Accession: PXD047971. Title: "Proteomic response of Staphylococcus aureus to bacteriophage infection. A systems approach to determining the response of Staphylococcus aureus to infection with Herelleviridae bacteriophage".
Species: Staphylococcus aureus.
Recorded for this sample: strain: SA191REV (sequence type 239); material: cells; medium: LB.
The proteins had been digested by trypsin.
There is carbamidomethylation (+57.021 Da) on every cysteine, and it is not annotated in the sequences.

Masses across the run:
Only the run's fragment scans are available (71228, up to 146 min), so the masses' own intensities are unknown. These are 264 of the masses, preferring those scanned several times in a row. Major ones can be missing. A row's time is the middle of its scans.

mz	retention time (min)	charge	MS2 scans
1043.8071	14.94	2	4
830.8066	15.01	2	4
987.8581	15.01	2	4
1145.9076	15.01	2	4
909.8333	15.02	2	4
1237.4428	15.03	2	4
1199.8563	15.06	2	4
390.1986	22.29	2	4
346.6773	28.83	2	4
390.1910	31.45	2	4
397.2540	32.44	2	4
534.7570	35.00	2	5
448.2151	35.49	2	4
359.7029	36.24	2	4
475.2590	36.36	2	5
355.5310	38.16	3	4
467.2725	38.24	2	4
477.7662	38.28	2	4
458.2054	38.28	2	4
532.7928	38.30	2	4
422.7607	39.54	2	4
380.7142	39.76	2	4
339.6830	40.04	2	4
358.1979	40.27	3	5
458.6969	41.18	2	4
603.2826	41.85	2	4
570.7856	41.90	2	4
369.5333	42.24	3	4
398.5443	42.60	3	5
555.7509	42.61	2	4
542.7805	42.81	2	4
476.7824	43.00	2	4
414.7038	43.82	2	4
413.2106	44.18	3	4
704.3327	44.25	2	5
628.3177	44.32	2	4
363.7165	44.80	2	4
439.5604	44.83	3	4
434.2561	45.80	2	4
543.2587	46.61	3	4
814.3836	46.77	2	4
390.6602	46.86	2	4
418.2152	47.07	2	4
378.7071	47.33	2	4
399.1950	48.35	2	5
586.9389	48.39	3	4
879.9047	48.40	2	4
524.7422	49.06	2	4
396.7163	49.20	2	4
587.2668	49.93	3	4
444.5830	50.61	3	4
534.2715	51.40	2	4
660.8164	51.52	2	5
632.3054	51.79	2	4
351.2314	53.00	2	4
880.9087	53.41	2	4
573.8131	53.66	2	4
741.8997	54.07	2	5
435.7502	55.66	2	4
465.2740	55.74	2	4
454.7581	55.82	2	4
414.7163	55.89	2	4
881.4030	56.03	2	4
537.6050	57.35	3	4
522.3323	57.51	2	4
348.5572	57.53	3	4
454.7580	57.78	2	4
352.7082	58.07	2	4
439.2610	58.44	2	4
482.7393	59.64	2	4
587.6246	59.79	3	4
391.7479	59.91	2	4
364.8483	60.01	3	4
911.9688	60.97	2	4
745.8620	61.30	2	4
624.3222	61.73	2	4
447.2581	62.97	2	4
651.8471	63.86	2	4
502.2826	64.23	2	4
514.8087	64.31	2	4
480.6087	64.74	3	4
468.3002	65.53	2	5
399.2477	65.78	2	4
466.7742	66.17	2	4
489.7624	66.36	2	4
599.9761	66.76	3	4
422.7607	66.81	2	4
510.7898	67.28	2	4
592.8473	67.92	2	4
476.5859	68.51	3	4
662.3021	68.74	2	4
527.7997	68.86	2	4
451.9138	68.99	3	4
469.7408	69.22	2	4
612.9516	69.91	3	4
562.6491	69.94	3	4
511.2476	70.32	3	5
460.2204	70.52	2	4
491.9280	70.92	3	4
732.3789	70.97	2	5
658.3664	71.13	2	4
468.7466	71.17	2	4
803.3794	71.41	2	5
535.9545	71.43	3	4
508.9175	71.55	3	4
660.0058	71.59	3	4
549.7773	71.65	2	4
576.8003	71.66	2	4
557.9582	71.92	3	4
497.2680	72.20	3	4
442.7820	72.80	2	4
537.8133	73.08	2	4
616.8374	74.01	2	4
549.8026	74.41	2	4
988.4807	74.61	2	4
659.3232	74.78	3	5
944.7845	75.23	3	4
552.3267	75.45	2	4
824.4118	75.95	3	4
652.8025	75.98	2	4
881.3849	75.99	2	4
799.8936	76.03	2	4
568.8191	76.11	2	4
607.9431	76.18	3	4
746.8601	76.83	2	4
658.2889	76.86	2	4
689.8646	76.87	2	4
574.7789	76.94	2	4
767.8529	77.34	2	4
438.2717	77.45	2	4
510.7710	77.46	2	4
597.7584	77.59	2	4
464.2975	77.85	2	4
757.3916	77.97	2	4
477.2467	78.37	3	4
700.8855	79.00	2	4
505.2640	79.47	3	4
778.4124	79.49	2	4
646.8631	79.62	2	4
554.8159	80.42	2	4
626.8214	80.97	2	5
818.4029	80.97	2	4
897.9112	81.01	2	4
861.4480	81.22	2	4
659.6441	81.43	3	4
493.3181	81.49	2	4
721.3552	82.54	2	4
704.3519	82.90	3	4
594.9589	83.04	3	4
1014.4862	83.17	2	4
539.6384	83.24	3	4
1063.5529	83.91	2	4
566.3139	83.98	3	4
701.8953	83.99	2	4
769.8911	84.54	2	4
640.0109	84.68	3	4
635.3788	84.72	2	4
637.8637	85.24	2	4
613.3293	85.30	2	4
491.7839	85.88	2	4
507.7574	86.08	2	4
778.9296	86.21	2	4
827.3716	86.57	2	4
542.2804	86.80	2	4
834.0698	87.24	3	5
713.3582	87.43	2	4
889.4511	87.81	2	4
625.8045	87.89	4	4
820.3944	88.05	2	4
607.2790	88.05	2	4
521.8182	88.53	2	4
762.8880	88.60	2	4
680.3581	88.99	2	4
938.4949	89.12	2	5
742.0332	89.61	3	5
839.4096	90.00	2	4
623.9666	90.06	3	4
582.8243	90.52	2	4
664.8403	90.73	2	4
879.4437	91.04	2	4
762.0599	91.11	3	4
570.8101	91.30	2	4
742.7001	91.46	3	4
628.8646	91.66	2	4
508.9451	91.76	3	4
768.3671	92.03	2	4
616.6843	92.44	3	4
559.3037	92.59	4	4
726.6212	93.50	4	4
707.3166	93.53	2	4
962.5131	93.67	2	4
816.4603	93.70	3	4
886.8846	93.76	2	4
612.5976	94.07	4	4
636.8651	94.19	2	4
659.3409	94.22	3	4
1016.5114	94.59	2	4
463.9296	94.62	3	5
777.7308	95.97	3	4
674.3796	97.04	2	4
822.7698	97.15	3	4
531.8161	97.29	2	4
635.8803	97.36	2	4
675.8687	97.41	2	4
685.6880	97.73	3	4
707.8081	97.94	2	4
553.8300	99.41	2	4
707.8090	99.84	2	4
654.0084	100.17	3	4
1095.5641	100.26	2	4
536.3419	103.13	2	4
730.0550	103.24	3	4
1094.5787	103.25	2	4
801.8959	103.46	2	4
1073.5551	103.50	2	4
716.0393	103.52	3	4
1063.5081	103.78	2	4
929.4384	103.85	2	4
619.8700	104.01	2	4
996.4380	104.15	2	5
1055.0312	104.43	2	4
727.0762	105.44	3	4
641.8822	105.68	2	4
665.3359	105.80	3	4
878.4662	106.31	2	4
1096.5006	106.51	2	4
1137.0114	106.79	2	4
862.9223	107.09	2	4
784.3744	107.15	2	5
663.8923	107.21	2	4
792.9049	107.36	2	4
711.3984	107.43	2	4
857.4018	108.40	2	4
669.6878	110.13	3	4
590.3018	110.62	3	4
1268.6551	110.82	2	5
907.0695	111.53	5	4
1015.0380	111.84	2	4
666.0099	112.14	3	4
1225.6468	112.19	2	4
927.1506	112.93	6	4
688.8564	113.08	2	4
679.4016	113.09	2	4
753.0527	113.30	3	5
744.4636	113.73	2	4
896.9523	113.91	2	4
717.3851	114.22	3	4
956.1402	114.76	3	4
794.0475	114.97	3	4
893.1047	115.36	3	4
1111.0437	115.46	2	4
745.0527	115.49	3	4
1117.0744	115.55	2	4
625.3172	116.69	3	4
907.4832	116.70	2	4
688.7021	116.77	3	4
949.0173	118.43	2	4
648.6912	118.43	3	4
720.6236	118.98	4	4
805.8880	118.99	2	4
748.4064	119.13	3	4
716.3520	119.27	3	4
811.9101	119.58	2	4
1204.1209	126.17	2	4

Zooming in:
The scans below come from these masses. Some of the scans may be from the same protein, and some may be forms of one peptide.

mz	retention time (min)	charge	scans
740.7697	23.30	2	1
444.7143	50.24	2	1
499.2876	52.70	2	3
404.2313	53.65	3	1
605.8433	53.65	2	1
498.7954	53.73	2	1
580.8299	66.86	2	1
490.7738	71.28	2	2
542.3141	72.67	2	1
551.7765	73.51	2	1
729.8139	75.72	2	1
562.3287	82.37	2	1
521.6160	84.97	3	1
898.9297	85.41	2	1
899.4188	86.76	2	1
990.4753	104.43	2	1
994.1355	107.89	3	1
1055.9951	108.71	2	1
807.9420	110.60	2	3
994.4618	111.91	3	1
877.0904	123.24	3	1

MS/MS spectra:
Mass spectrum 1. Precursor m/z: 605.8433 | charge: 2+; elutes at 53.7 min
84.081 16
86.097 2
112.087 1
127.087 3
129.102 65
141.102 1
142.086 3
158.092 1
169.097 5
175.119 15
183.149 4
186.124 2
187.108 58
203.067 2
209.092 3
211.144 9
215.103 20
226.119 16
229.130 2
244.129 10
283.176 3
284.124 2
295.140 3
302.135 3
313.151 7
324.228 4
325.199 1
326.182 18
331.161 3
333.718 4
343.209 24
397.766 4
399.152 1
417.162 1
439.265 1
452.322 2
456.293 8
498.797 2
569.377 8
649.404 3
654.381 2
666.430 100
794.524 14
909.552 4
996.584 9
Fragment annotation: 84.081 (imm K-NH3), 86.097 (imm L/I), 112.087 (imm R-NH3), 141.102 (int PA-CO), 158.092 (y1-NH3), 169.097 (int PA), 175.119 (y1), 183.149 (int PL-CO), 187.108 (a2), 203.067 (int SD), 211.144 (int PL), 215.103 (b2), 229.130 (y2-NH3), 244.129 (int DK), 284.124 (b3-H2O), 302.135 (b3), 313.151 (int SDK-H2O), 324.228 (int PLI), 325.199 (y3-H2O), 326.182 (y3-NH3), 331.161 (int SDK), 333.718 (y6(2+)), 343.209 (y3), 397.766 (y7(2+)), 399.152 (b4-H2O), 417.162 (b4), 439.265 (y4-NH3), 452.322 (int KPLI), 456.293 (y4), 498.797 (y9(2+)), 569.377 (y5), 649.404 (y6-NH3), 666.430 (y6), 794.524 (y7), 909.552 (y8), 996.584 (y9)
Top candidate: DVSDKPLIPAR (99%)

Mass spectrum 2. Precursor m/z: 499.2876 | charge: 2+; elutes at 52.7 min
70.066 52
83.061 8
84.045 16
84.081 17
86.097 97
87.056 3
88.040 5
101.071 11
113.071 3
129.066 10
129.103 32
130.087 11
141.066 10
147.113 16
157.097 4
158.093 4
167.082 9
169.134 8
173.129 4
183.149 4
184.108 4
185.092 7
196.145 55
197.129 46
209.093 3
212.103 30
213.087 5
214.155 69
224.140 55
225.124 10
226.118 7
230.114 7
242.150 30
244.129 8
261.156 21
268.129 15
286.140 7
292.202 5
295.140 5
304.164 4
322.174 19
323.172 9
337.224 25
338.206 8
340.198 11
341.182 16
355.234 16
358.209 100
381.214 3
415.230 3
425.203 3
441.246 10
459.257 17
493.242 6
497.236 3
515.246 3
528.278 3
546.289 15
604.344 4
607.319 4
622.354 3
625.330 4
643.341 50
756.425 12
Fragment annotation: 70.066 (imm P), 84.045 (imm Q-NH3), 84.081 (imm K-NH3), 86.097 (imm L/I), 87.056 (imm N), 101.071 (a1), 129.103 (y1-H2O), 130.087 (y1-NH3), 147.113 (y1), 157.097 (int PS-CO), 167.082 (int PS-H2O), 184.108 (int PN-CO), 185.092 (int PS), 212.103 (int PN), 214.155 (a2), 224.140 (b2-H2O), 225.124 (b2-NH3), 242.150 (b2), 244.129 (y2-NH3), 261.156 (y2), 268.129 (int PST-H2O), 286.140 (int PST), 322.174 (y6(2+)), 337.224 (b3-H2O), 338.206 (b3-NH3), 340.198 (y3-H2O), 341.182 (y3-NH3), 355.234 (b3), 358.209 (y3), 441.246 (y4-H2O), 459.257 (y4), 497.236 (int PSTPN), 528.278 (y5-H2O), 546.289 (y5), 622.354 (b6-H2O), 625.330 (y6-H2O), 643.341 (y6), 756.425 (y7)
Top candidate: QLLPSTPNK (99%)

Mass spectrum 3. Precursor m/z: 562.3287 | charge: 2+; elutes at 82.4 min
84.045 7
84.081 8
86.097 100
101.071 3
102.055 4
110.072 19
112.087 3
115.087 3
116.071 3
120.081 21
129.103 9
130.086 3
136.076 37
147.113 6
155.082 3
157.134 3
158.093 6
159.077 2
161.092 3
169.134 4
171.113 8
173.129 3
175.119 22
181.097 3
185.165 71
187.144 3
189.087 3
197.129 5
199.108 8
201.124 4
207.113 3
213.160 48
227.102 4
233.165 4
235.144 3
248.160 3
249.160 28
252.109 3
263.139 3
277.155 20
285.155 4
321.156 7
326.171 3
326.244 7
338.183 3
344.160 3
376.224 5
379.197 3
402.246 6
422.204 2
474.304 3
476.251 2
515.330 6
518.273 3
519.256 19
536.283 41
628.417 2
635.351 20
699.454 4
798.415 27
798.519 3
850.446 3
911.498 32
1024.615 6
Fragment annotation: 86.097 (imm L/I), 112.087 (imm R-NH3), 136.076 (imm Y), 158.093 (y1-NH3), 169.134 (int VP-CO), 171.113 (int PT-CO), 175.119 (y1), 181.097 (int PT-H2O), 185.165 (a2), 197.129 (int VP), 199.108 (int PT), 213.160 (b2), 235.144 (int YV-CO), 249.160 (int LY-CO), 263.139 (int YV), 277.155 (int LY), 321.156 (y2-NH3), 326.244 (b3), 338.183 (y2), 376.224 (int VLY), 422.204 (y3-NH3), 518.273 (y4-H2O), 519.256 (y4-NH3), 536.283 (y4), 635.351 (y5), 798.415 (y6), 911.498 (y7)
Top candidate: LVLYVPTYR (99%)

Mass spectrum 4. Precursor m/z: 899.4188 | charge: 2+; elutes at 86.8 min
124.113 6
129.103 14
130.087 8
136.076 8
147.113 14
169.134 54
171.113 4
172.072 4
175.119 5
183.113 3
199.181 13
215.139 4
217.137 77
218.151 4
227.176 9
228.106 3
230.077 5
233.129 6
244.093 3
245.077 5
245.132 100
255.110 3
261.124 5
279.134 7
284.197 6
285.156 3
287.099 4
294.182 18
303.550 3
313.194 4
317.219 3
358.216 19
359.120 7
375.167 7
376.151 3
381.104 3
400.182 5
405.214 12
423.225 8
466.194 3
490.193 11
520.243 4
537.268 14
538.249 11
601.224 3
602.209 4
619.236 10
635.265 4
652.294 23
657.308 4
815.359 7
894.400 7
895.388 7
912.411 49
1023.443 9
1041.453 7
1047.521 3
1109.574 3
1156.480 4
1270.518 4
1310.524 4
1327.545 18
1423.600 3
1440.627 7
Fragment annotation: 129.103 (y1-H2O), 130.087 (y1-NH3), 136.076 (imm Y), 147.113 (y1), 171.113 (int LG), 172.072 (int GN), 199.181 (int IL-CO), 217.137 (a2), 227.176 (int IL), 230.077 (int ND), 233.129 (int PY-CO), 244.093 (int NE), 245.077 (int DE), 245.132 (b2), 261.124 (int PY), 284.197 (int ILG), 285.156 (int LGN), 287.099 (int GND), 294.182 (y2), 358.216 (b3), 359.120 (int NDE), 376.151 (int PYN(deam)), 400.182 (int LGND), 405.214 (y3-H2O), 423.225 (y3), 490.193 (int PYN(deam)N), 520.243 (y4-NH3), 537.268 (y4), 619.236 (int PYN(deam)NE), 635.265 (y5-NH3), 652.294 (y5), 815.359 (y6), 894.400 (y7-H2O), 895.388 (y7-NH3), 912.411 (y7), 1023.443 (y8-H2O), 1041.453 (y8), 1156.480 (y9), 1270.518 (y10), 1310.524 (y11-NH3), 1327.545 (y11), 1423.600 (y12-NH3), 1440.627 (y12)
Top candidate: LMILGNDEPYN(deam)NEFK (70%) / LMILGNDEPYNN(deam)EFK (25%)

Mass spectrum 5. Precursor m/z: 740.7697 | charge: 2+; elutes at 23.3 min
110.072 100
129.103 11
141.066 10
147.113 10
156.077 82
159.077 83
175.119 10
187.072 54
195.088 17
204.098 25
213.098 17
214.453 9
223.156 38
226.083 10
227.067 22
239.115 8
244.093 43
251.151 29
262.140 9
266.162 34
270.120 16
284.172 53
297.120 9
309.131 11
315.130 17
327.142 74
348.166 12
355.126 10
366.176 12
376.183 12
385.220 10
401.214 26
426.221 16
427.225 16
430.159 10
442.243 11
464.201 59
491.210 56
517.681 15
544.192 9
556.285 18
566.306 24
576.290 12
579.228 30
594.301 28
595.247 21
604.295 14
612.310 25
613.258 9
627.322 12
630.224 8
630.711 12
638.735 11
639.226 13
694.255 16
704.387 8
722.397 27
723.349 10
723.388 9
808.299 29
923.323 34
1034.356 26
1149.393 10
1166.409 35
Fragment annotation: 110.072 (imm H), 156.077 (y1), 159.077 (a2), 187.072 (b2), 195.088 (y2-H2O), 213.098 (y2), 244.093 (int QD), 270.120 (y3), 297.120 (b3-H2O), 309.131 (y4-H2O), 315.130 (b3), 327.142 (y4), 430.159 (b4), 464.201 (y5), 517.681 (y10-NH3(2+)), 579.228 (y6), 638.735 (y12-H2O(2+)), 639.226 (y12-NH3(2+)), 694.255 (y7), 808.299 (y8), 923.323 (y9), 1034.356 (y10-NH3), 1149.393 (y11-NH3), 1166.409 (y11)
Top candidate: DAQDQDNDDHGGGH (99%)

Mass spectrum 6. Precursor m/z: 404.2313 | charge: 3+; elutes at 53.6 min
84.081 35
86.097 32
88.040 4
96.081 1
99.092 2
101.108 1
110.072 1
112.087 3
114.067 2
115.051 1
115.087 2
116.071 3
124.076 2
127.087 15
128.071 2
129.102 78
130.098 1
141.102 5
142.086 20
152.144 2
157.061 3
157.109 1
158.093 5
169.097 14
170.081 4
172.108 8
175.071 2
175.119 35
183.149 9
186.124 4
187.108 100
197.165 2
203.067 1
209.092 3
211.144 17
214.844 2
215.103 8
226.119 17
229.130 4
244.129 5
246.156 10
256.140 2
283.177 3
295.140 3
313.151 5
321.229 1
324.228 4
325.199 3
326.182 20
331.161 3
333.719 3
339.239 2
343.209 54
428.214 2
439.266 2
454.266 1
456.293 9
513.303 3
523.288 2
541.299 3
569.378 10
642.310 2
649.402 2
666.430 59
The same neutral mass as scan 1, in a different charge state and at about the same time. The peaks in common include that scan's b2, y1, y3, y4, y5, y6 and y6(2+).
Fragment annotation: 84.081 (imm K-NH3), 86.097 (imm L/I), 88.040 (a1), 101.108 (imm K), 112.087 (imm R-NH3), 141.102 (int PA-CO), 157.109 (y1-H2O), 158.093 (y1-NH3), 169.097 (int PA), 172.108 (y3(2+)), 175.071 (int SD-CO), 175.119 (y1), 183.149 (int PL-CO), 187.108 (a2), 203.067 (int SD), 211.144 (int PL), 215.103 (b2), 229.130 (y2-NH3), 244.129 (int DK), 246.156 (y2), 313.151 (int SDK-H2O), 324.228 (int PLI), 325.199 (y3-H2O), 326.182 (y3-NH3), 331.161 (int SDK), 333.719 (y6(2+)), 339.239 (int KPL), 343.209 (y3), 428.214 (int SDKP), 439.266 (y4-NH3), 454.266 (int DKPL), 456.293 (y4), 569.378 (y5), 642.310 (b6), 649.402 (y6-NH3), 666.430 (y6)
Top candidate: DVSDKPLIPAR (99%)

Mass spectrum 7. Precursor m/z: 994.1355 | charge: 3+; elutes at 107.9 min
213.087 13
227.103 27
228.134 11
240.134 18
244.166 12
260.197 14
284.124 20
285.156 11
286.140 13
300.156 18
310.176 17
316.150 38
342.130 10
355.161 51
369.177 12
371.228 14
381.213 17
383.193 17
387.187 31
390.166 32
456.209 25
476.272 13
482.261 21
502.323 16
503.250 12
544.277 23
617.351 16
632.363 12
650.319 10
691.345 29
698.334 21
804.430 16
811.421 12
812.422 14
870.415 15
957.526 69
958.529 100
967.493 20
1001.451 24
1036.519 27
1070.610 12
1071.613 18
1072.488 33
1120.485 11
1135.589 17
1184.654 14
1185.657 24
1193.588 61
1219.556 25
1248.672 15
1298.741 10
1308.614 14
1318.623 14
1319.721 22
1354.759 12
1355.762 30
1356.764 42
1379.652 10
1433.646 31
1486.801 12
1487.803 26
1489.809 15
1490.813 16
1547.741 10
Fragment annotation: 240.134 (int PAA), 284.124 (int DPA), 310.176 (y2), 342.130 (int DPE), 355.161 (int DPAA), 381.213 (y3), 383.193 (int VDPA), 390.166 (int PEY), 503.250 (int PEYI), 544.277 (y4), 650.319 (int PEYIF), 691.345 (y5), 804.430 (y6), 870.415 (b8), 967.493 (y7), 1001.451 (b9), 1072.488 (b10), 1193.588 (y9), 1219.556 (b11), 1308.614 (y10), 1318.623 (b12), 1379.652 (y11), 1433.646 (b13), 1547.741 (y13)
Top candidate: ALEFNGTHMAFVDPAADPEYIFYAYK (99%)
Probably mixed in: TVDALMGLNLPSGVDIEIK (2+, m/z 993.03): 260.197 (y2), 316.150 (b3), 387.187 (b4), 502.323 (y4), 617.351 (y5), 957.526 (y9), 1070.610 (y10), 1184.654 (y11), 1354.759 (y13)

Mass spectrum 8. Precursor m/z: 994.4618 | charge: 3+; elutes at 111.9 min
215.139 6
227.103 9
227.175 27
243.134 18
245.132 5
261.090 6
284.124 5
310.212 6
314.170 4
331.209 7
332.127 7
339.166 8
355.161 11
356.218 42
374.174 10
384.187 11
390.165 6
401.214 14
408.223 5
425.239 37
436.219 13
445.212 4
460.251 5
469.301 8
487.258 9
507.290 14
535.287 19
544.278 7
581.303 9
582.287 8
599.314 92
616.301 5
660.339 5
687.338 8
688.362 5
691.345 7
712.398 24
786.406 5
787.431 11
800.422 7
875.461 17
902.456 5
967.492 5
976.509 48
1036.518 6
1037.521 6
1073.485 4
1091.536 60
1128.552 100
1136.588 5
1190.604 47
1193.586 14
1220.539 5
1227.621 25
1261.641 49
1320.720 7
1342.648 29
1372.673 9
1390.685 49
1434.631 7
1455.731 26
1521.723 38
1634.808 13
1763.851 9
Relative to scan 7, this peptide measures about 0.98 Da heavier. Recurring here: scan 7's y4, y5, y7 and y9. Moved by the same mass: that scan's b11 to 1220.539, b13 to 1434.631.
Fragment annotation: 314.170 (b3), 544.278 (y4), 691.345 (y5), 967.492 (y7), 1193.586 (y9), 1220.539 (b11), 1434.631 (b13)
Top candidate: ALEFN(deam)GTHMAFVDPAADPEYIFYAYK (75%) / something else (25%)

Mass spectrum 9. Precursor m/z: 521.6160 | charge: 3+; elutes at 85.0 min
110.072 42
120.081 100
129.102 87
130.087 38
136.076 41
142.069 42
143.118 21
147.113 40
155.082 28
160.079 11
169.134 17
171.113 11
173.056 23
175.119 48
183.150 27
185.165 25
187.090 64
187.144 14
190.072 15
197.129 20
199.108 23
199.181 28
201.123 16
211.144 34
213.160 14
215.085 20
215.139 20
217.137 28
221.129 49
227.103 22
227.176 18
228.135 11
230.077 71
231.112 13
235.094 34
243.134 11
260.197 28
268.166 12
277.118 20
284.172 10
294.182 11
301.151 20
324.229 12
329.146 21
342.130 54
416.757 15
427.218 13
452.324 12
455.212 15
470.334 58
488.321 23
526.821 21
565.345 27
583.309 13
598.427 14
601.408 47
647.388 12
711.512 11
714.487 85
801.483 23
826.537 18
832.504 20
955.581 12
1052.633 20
Fragment annotation: 120.081 (imm F), 129.102 (y1-H2O), 130.087 (y1-NH3), 147.113 (y1), 187.144 (y3(2+)), 235.094 (a2), 260.197 (y2), 324.229 (int PII), 342.130 (int PED), 452.324 (y4-H2O), 455.212 (int PEDI), 470.334 (y4), 526.821 (y9(2+)), 583.309 (int PEDIK), 598.427 (y5), 711.512 (y6), 826.537 (y7), 955.581 (y8), 1052.633 (y9)
Top candidate: MMTFPEDIKPIIK (99%)

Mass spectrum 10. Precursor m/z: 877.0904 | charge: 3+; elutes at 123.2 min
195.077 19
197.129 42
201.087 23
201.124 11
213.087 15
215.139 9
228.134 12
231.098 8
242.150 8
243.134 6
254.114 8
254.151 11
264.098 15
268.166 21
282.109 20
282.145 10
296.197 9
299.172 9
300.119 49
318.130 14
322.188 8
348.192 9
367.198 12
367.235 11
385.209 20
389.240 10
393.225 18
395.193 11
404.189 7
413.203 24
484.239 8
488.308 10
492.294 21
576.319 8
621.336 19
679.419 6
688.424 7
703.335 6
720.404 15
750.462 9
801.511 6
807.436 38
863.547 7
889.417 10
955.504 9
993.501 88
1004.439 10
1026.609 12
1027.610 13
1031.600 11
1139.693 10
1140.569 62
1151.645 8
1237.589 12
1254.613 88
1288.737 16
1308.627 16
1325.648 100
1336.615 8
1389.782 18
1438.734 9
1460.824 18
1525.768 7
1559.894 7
Fragment annotation: -
Top candidate: not identified

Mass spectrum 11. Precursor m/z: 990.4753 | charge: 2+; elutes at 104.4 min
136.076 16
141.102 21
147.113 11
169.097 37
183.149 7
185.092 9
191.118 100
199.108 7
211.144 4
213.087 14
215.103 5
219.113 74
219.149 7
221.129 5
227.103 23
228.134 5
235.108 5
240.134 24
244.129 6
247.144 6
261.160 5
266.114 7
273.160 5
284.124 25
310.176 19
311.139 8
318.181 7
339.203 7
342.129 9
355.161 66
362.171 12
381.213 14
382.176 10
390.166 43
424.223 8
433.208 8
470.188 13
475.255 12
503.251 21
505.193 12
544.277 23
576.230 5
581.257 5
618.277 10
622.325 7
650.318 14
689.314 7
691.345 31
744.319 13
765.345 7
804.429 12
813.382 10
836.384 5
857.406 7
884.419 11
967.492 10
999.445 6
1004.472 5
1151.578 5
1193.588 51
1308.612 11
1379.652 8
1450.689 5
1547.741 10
Relative to scan 7, this peptide measures about 1000.45 Da lighter. Shared peaks include that scan's y4, y5, y6, y7, y9, y10, y11 and y13. Moved by the same mass: scan 7's b11 to 219.113 (b2 here), b12 to 318.181 (b3 here), b13 to 433.208 (b4 here).
Fragment annotation: 136.076 (imm Y), 141.102 (int PA-CO), 147.113 (y1), 169.097 (int PA), 185.092 (int DP-CO), 191.118 (a2), 199.108 (int PE-CO), 213.087 (int DP), 215.103 (int VD), 219.113 (b2), 219.149 (int FV-CO), 227.103 (int PE), 235.108 (int YA), 240.134 (int PAA), 247.144 (int FV), 261.160 (int IF), 284.124 (int DPA), 310.176 (y2), 311.139 (int FY), 318.181 (b3), 342.129 (int DPE), 355.161 (int DPAA), 362.171 (int FVD), 381.213 (y3), 382.176 (int FYA), 390.166 (int PEY), 424.223 (int YIF), 433.208 (b4), 503.251 (int PEYI), 505.193 (int DPEY), 544.277 (y4), 581.257 (int PAADPE), 650.318 (int PEYIF), 691.345 (y5), 804.429 (y6), 813.382 (int PEYIFY), 884.419 (b9), 967.492 (y7), 1193.588 (y9), 1308.612 (y10), 1379.652 (y11), 1450.689 (y12), 1547.741 (y13)
Top candidate: AFVDPAADPEYIFYAYK (99%)

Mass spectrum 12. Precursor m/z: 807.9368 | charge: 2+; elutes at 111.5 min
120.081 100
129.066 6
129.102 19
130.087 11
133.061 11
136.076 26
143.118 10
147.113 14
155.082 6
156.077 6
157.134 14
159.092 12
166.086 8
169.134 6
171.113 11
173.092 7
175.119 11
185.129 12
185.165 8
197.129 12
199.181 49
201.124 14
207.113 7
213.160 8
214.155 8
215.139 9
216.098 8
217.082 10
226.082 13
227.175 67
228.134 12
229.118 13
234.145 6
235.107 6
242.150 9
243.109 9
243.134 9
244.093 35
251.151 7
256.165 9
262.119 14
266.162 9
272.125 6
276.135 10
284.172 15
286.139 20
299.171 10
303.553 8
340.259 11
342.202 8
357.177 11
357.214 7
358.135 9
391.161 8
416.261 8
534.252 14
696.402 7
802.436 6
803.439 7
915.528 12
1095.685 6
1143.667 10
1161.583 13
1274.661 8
Fragment annotation: -
Top candidate: no reliable match

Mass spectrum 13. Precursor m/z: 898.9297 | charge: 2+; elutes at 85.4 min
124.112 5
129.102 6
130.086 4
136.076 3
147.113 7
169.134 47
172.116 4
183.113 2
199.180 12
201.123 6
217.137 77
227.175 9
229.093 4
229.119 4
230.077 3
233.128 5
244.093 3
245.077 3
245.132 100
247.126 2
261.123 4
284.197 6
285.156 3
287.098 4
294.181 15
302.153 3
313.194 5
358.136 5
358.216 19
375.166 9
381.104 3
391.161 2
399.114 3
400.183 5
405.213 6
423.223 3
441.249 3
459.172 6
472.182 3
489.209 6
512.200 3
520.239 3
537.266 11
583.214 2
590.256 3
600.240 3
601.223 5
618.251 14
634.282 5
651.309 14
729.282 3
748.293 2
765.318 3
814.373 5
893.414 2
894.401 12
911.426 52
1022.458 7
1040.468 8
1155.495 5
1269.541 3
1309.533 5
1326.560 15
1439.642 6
Fragment annotation: 129.102 (y1-H2O), 130.086 (y1-NH3), 136.076 (imm Y), 147.113 (y1), 199.180 (int IL-CO), 217.137 (a2), 227.175 (int IL), 229.093 (int NN), 230.077 (int ND), 233.128 (int PY-CO), 244.093 (int NE), 245.077 (int DE), 245.132 (b2), 261.123 (int PY), 284.197 (int ILG), 285.156 (int LGN), 287.098 (int GND), 294.181 (y2), 358.136 (int NNE), 358.216 (b3), 375.166 (int PYN), 391.161 (int NEF), 400.183 (int LGND), 405.213 (y3-H2O), 423.223 (y3), 489.209 (int PYNN), 520.239 (y4-NH3), 537.266 (y4), 618.251 (int PYNNE), 634.282 (y5-NH3), 651.309 (y5), 765.318 (int PYNNEF), 814.373 (y6), 893.414 (y7-H2O), 894.401 (y7-NH3), 911.426 (y7), 1022.458 (y8-H2O), 1040.468 (y8), 1155.495 (y9), 1269.541 (y10), 1309.533 (y11-NH3), 1326.560 (y11), 1439.642 (y12)
Top candidate: LMILGNDEPYNNEFK (99%)

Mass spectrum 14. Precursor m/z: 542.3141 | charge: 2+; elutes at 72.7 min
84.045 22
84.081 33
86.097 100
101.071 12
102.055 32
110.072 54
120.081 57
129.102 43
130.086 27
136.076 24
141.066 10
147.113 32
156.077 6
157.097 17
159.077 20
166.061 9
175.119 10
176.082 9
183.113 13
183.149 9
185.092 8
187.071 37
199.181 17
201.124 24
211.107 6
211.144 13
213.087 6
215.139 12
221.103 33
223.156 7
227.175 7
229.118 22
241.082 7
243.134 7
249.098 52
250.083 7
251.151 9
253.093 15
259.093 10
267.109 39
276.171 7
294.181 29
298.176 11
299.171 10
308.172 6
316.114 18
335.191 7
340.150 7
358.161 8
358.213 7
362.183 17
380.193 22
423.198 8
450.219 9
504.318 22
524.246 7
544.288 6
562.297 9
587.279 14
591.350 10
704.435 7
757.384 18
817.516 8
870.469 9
Fragment annotation: 84.045 (imm E-H2O), 84.081 (imm K-NH3), 86.097 (imm L/I), 102.055 (a1), 110.072 (imm H), 120.081 (imm F), 129.102 (y1-H2O), 130.086 (y1-NH3), 147.113 (y1), 183.113 (int LS-H2O), 183.149 (int PL-CO), 185.092 (int SP), 199.181 (int LL-CO), 201.124 (int LS), 211.144 (int PL), 223.156 (int HL-CO), 227.175 (int LL), 249.098 (b2-H2O), 251.151 (int HL), 267.109 (b2), 276.171 (y2-H2O), 294.181 (y2), 298.176 (int LSP), 358.213 (int PLF), 362.183 (b3-H2O), 380.193 (b3), 504.318 (y4), 562.297 (b5-H2O), 591.350 (y5), 704.435 (y6), 817.516 (y7)
Top candidate: EHLLSPLFK (99%)
Probably mixed in: VGEEVEIIGLHDTSK (3+, m/z 542.62): 157.097 (b2), 335.191 (y3), 450.219 (y4), 587.279 (y5), 757.384 (y7), 870.469 (y8)

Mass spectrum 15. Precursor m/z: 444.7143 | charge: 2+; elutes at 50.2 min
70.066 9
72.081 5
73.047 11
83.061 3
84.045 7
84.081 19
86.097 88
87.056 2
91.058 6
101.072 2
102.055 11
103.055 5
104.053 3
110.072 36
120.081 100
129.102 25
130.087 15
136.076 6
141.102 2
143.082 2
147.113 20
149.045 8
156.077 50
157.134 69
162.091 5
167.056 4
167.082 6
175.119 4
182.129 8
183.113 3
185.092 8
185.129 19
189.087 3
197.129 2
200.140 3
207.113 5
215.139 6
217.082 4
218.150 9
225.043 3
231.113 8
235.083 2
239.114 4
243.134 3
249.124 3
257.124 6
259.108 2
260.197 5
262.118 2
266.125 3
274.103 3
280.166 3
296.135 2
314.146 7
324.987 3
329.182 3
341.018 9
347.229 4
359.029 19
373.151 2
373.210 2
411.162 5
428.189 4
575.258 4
Fragment annotation: 84.045 (imm E-H2O), 86.097 (imm L/I), 87.056 (imm N), 102.055 (imm E), 110.072 (imm H), 120.081 (imm F), 156.077 (y1), 157.134 (a2), 185.129 (b2), 215.139 (int LE-CO), 239.114 (y2-H2O), 243.134 (int LE), 257.124 (y2), 262.118 (int FN), 296.135 (y3-H2O), 314.146 (y3), 411.162 (y4-NH3), 428.189 (y4), 575.258 (y5)
Top candidate: ALEFNGTH (99%)

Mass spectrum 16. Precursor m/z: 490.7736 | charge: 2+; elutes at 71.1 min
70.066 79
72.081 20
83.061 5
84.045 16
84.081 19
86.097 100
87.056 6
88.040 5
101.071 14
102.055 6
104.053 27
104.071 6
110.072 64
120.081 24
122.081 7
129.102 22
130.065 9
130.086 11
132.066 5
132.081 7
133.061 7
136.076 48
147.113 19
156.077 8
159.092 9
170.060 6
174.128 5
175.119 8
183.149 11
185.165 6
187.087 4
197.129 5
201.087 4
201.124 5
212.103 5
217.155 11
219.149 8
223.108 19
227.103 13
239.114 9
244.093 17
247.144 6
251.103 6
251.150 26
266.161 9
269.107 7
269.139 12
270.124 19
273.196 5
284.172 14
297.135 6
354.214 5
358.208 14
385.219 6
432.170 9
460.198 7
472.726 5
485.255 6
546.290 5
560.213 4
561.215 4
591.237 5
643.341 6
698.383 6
Against scan 2, the neutral mass is about 17.03 Da lighter. The peaks in common include scan 2's y1, y3, y5 and y6.
Fragment annotation: 70.066 (imm P), 84.045 (a1), 84.081 (imm K-NH3), 86.097 (imm L/I), 87.056 (imm N), 101.071 (imm Q), 129.102 (y1-H2O), 130.086 (y1-NH3), 147.113 (y1), 197.129 (a2), 358.208 (y3), 546.290 (y5), 643.341 (y6)
Top candidate: (pyro)-QLLPSTPNK (98%)

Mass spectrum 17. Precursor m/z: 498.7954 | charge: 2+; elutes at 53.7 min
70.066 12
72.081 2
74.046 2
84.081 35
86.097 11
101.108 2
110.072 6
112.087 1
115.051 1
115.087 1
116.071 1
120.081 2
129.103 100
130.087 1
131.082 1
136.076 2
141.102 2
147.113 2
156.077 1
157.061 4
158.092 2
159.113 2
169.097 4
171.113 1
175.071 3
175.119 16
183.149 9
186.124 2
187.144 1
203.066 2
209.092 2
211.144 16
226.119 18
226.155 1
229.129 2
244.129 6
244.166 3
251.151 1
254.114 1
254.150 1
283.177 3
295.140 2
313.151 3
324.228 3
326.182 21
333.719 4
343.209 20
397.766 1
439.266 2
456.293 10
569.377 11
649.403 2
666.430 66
Against scan 1, this peptide measures about 214.10 Da lighter. Recurring here: scan 1's y1, y3, y4, y5, y6, y6(2+) and y7(2+). Shifted by that mass: that scan's b4 to 203.066 (b2 here).
Fragment annotation: 70.066 (imm P), 84.081 (imm K-NH3), 86.097 (imm L/I), 101.108 (imm K), 112.087 (imm R-NH3), 141.102 (int PA-CO), 158.092 (y1-NH3), 169.097 (int PA), 175.071 (a2), 175.119 (y1), 183.149 (int PL-CO), 203.066 (b2), 211.144 (int PL), 226.155 (int KP), 229.129 (y2-NH3), 244.129 (int DK), 313.151 (b3-H2O), 324.228 (int PLI), 326.182 (y3-NH3), 333.719 (y6(2+)), 343.209 (y3), 397.766 (y7(2+)), 439.266 (y4-NH3), 456.293 (y4), 569.377 (y5), 649.403 (y6-NH3), 666.430 (y6)
Top candidate: SDKPLIPAR (99%)

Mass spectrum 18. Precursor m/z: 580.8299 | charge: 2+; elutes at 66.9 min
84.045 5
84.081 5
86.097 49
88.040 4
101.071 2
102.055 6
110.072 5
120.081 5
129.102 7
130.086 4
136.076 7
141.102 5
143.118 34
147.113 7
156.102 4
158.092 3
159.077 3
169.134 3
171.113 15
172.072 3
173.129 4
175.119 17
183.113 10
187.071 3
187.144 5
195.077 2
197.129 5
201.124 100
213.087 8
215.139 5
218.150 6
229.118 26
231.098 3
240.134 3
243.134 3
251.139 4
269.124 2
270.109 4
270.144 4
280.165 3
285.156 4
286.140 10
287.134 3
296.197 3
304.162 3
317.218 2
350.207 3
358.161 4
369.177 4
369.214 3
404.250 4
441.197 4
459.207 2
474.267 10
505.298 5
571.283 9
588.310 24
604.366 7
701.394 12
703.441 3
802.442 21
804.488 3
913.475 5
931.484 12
Fragment annotation: 84.081 (imm K-NH3), 86.097 (imm L/I), 88.040 (imm D), 129.102 (y1-H2O), 130.086 (y1-NH3), 143.118 (a2), 147.113 (y1), 159.077 (int DA-CO), 171.113 (b2), 187.071 (int DA), 201.124 (y2-NH3), 218.150 (y2), 286.140 (b3), 317.218 (y3), 404.250 (y4), 505.298 (y5), 604.366 (y6), 703.441 (y7), 804.488 (y8)
Top candidate: GLDATVVTSVAK (99%)
Probably mixed in: DLETINGLER (2+, m/z 580.30): 175.119 (y1), 229.118 (b2), 304.162 (y2), 358.161 (b3), 459.207 (b4), 474.267 (y4), 588.310 (y5), 701.394 (y6), 802.442 (y7), 931.484 (y8)

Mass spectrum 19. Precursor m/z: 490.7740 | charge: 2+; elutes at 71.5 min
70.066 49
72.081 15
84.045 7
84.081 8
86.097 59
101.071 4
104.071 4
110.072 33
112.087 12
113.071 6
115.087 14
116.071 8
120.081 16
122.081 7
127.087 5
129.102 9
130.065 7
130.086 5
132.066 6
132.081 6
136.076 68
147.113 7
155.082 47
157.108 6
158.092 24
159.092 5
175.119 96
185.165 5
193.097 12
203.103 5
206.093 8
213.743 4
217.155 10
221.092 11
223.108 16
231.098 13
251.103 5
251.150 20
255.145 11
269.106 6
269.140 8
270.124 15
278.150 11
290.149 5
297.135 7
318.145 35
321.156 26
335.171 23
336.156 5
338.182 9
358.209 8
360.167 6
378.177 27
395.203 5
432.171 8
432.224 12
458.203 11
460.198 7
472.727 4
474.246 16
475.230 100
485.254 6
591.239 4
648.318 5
Fragment annotation: 70.066 (imm P), 84.045 (a1), 84.081 (imm K-NH3), 86.097 (imm L/I), 101.071 (imm Q), 129.102 (y1-H2O), 130.086 (y1-NH3), 147.113 (y1), 358.209 (y3)
Top candidate: (pyro)-QLLPSTPNK (80%) / something else (20%)

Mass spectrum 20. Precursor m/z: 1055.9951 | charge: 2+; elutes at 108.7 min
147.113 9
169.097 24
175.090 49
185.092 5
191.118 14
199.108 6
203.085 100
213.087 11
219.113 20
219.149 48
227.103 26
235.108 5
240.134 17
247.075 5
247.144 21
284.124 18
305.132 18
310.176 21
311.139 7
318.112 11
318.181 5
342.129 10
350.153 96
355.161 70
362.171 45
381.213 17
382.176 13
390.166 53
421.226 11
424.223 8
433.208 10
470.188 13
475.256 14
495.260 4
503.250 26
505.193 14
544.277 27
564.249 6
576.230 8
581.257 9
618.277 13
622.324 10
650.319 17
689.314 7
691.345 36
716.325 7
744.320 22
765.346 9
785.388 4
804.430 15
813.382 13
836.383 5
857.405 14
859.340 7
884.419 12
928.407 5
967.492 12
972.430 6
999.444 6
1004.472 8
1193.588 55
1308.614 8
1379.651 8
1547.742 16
Relative to scan 11, the neutral mass is about 131.04 Da heavier. Shared peaks include scan 11's y4, y5, y6, y7, y9, y10, y11 and y13. Moved by the same mass: scan 11's b2 to 350.153 (b3 here), b4 to 564.249 (b5 here).
Fragment annotation: 147.113 (y1), 175.090 (a2), 203.085 (b2), 240.134 (int PAA), 284.124 (int DPA), 310.176 (y2), 318.181 (int AFV), 342.129 (int DPE), 350.153 (b3), 355.161 (int DPAA), 362.171 (int FVD), 381.213 (y3), 382.176 (int FYA), 390.166 (int PEY), 424.223 (int YIF), 433.208 (int AFVD), 495.260 (int IFYA), 503.250 (int PEYI), 505.193 (int DPEY), 544.277 (y4), 564.249 (b5), 581.257 (int PAADPE), 650.319 (int PEYIF), 691.345 (y5), 804.430 (y6), 813.382 (int PEYIFY), 967.492 (y7), 1193.588 (y9), 1308.614 (y10), 1379.651 (y11), 1547.742 (y13)
Top candidate: MAFVDPAADPEYIFYAYK (99%)

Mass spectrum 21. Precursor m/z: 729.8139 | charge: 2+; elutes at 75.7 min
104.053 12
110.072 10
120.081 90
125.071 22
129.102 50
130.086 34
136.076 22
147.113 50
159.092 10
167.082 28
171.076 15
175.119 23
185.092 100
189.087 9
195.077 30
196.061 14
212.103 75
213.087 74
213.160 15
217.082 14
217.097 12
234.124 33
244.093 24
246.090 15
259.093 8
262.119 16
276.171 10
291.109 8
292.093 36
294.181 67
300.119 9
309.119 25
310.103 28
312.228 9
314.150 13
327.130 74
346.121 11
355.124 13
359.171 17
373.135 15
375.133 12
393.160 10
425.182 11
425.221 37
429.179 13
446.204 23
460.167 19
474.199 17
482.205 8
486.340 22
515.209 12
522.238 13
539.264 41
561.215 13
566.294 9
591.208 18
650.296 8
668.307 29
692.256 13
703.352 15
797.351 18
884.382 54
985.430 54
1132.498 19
Fragment annotation: 104.053 (imm M), 120.081 (imm F), 129.102 (y1-H2O), 130.086 (y1-NH3), 147.113 (y1), 171.076 (int TS-H2O), 185.092 (a2), 189.087 (int TS), 195.077 (b2-H2O), 212.103 (int PN), 213.087 (b2), 217.082 (int SE), 234.124 (int NF-CO), 244.093 (int EN), 246.090 (int NM), 259.093 (int EE), 262.119 (int NF), 276.171 (y2-H2O), 294.181 (y2), 309.119 (b3-H2O), 310.103 (b3-NH3), 327.130 (b3), 355.124 (int EEN-H2O), 359.171 (int PNF), 373.135 (int EEN), 375.133 (int ENM), 393.160 (int NMF), 425.221 (y3), 446.204 (a4), 460.167 (int SEEN), 474.199 (b4), 522.238 (y4-NH3), 539.264 (y4), 650.296 (y5-H2O), 668.307 (y5), 797.351 (y6), 884.382 (y7), 985.430 (y8), 1132.498 (y9)
Top candidate: DPNFTSEENMFK (99%)

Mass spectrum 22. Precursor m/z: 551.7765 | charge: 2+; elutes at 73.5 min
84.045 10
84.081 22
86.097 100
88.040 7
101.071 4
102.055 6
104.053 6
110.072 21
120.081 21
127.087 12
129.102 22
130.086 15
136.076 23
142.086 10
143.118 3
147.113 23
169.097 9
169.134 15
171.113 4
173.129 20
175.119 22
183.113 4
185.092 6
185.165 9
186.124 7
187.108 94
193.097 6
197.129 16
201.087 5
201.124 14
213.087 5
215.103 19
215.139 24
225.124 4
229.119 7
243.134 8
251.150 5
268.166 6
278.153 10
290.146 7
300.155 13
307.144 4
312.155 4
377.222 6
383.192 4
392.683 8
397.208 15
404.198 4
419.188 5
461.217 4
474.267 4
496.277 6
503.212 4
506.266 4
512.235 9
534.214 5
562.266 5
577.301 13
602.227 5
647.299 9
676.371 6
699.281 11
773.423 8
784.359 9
Fragment annotation: 84.045 (imm E-H2O), 84.081 (imm K-NH3), 88.040 (a1), 102.055 (imm E), 104.053 (imm M), 129.102 (y1-H2O), 130.086 (y1-NH3), 147.113 (y1), 187.108 (a2), 215.103 (b2), 268.166 (int PVA), 278.153 (y2), 300.155 (int VAE), 312.155 (int VDP), 377.222 (y3), 383.192 (int DPVA), 397.208 (int PVAE), 496.277 (int PVAEV), 506.266 (y4), 577.301 (y5), 676.371 (y6), 773.423 (y7)
Top candidate: DVDPVAEVMK (99%)
Probably mixed in: ELIVTNSIHLDEDR (3+, m/z 551.95): 175.119 (y1), 243.134 (b2), 290.146 (y2), 419.188 (y3), 534.214 (y4), 647.299 (y5), 784.359 (y6)

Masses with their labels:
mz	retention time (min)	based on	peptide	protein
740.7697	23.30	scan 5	DAQDQDNDDHGGGH	qoxA
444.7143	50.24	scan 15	ALEFNGTH	qoxA
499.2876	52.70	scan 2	QLLPSTPNK	qoxA
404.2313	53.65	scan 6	DVSDKPLIPAR	qoxA
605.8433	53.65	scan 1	DVSDKPLIPAR	qoxA
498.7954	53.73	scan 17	SDKPLIPAR	qoxA
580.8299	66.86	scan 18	GLDATVVTSVAK	adh
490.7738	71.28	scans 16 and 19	(pyro)-QLLPSTPNK	qoxA
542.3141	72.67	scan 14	EHLLSPLFK	tagB
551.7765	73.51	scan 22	DVDPVAEVMK	adh
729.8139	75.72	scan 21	DPNFTSEENMFK	qoxA
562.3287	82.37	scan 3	LVLYVPTYR	tagB
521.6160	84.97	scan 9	MMTFPEDIKPIIK	tagB
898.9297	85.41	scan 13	LMILGNDEPYNNEFK	qoxA
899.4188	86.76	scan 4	LMILGNDEPYN(deam)NEFK (site uncertain)	qoxA
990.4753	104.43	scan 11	AFVDPAADPEYIFYAYK	qoxA
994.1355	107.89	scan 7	ALEFNGTHMAFVDPAADPEYIFYAYK	qoxA
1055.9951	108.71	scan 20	MAFVDPAADPEYIFYAYK	qoxA
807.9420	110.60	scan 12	unknown	-
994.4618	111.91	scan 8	ALEFN(deam)GTHMAFVDPAADPEYIFYAYK (uncertain)	qoxA, if the peptide is right
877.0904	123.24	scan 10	unknown	-

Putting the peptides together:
- Scans 1, 2, 4, 5, 6, 7, 11, 13, 15, 16, 17, 20 and 21: 10 peptides of Probable quinol oxidase subunit 2 (qoxA, Q99V36). These scans cover residues 243-277, 285-307, 323-337 and 353-366 of its 366 residues. Scans 8 and 19 may belong here too.
- Scans 3, 9 and 14: 3 peptides of CDP-glycerol glycerophosphotransferase family protein (tagB, A0A0D6G555). These scans cover residues 33-45, 212-220 and 335-343 of its 367 residues.
- Scans 18 and 22: 2 peptides of Alcohol dehydrogenase (adh, Q99W07). These scans cover residues 215-224 and 230-241 of its 336 residues.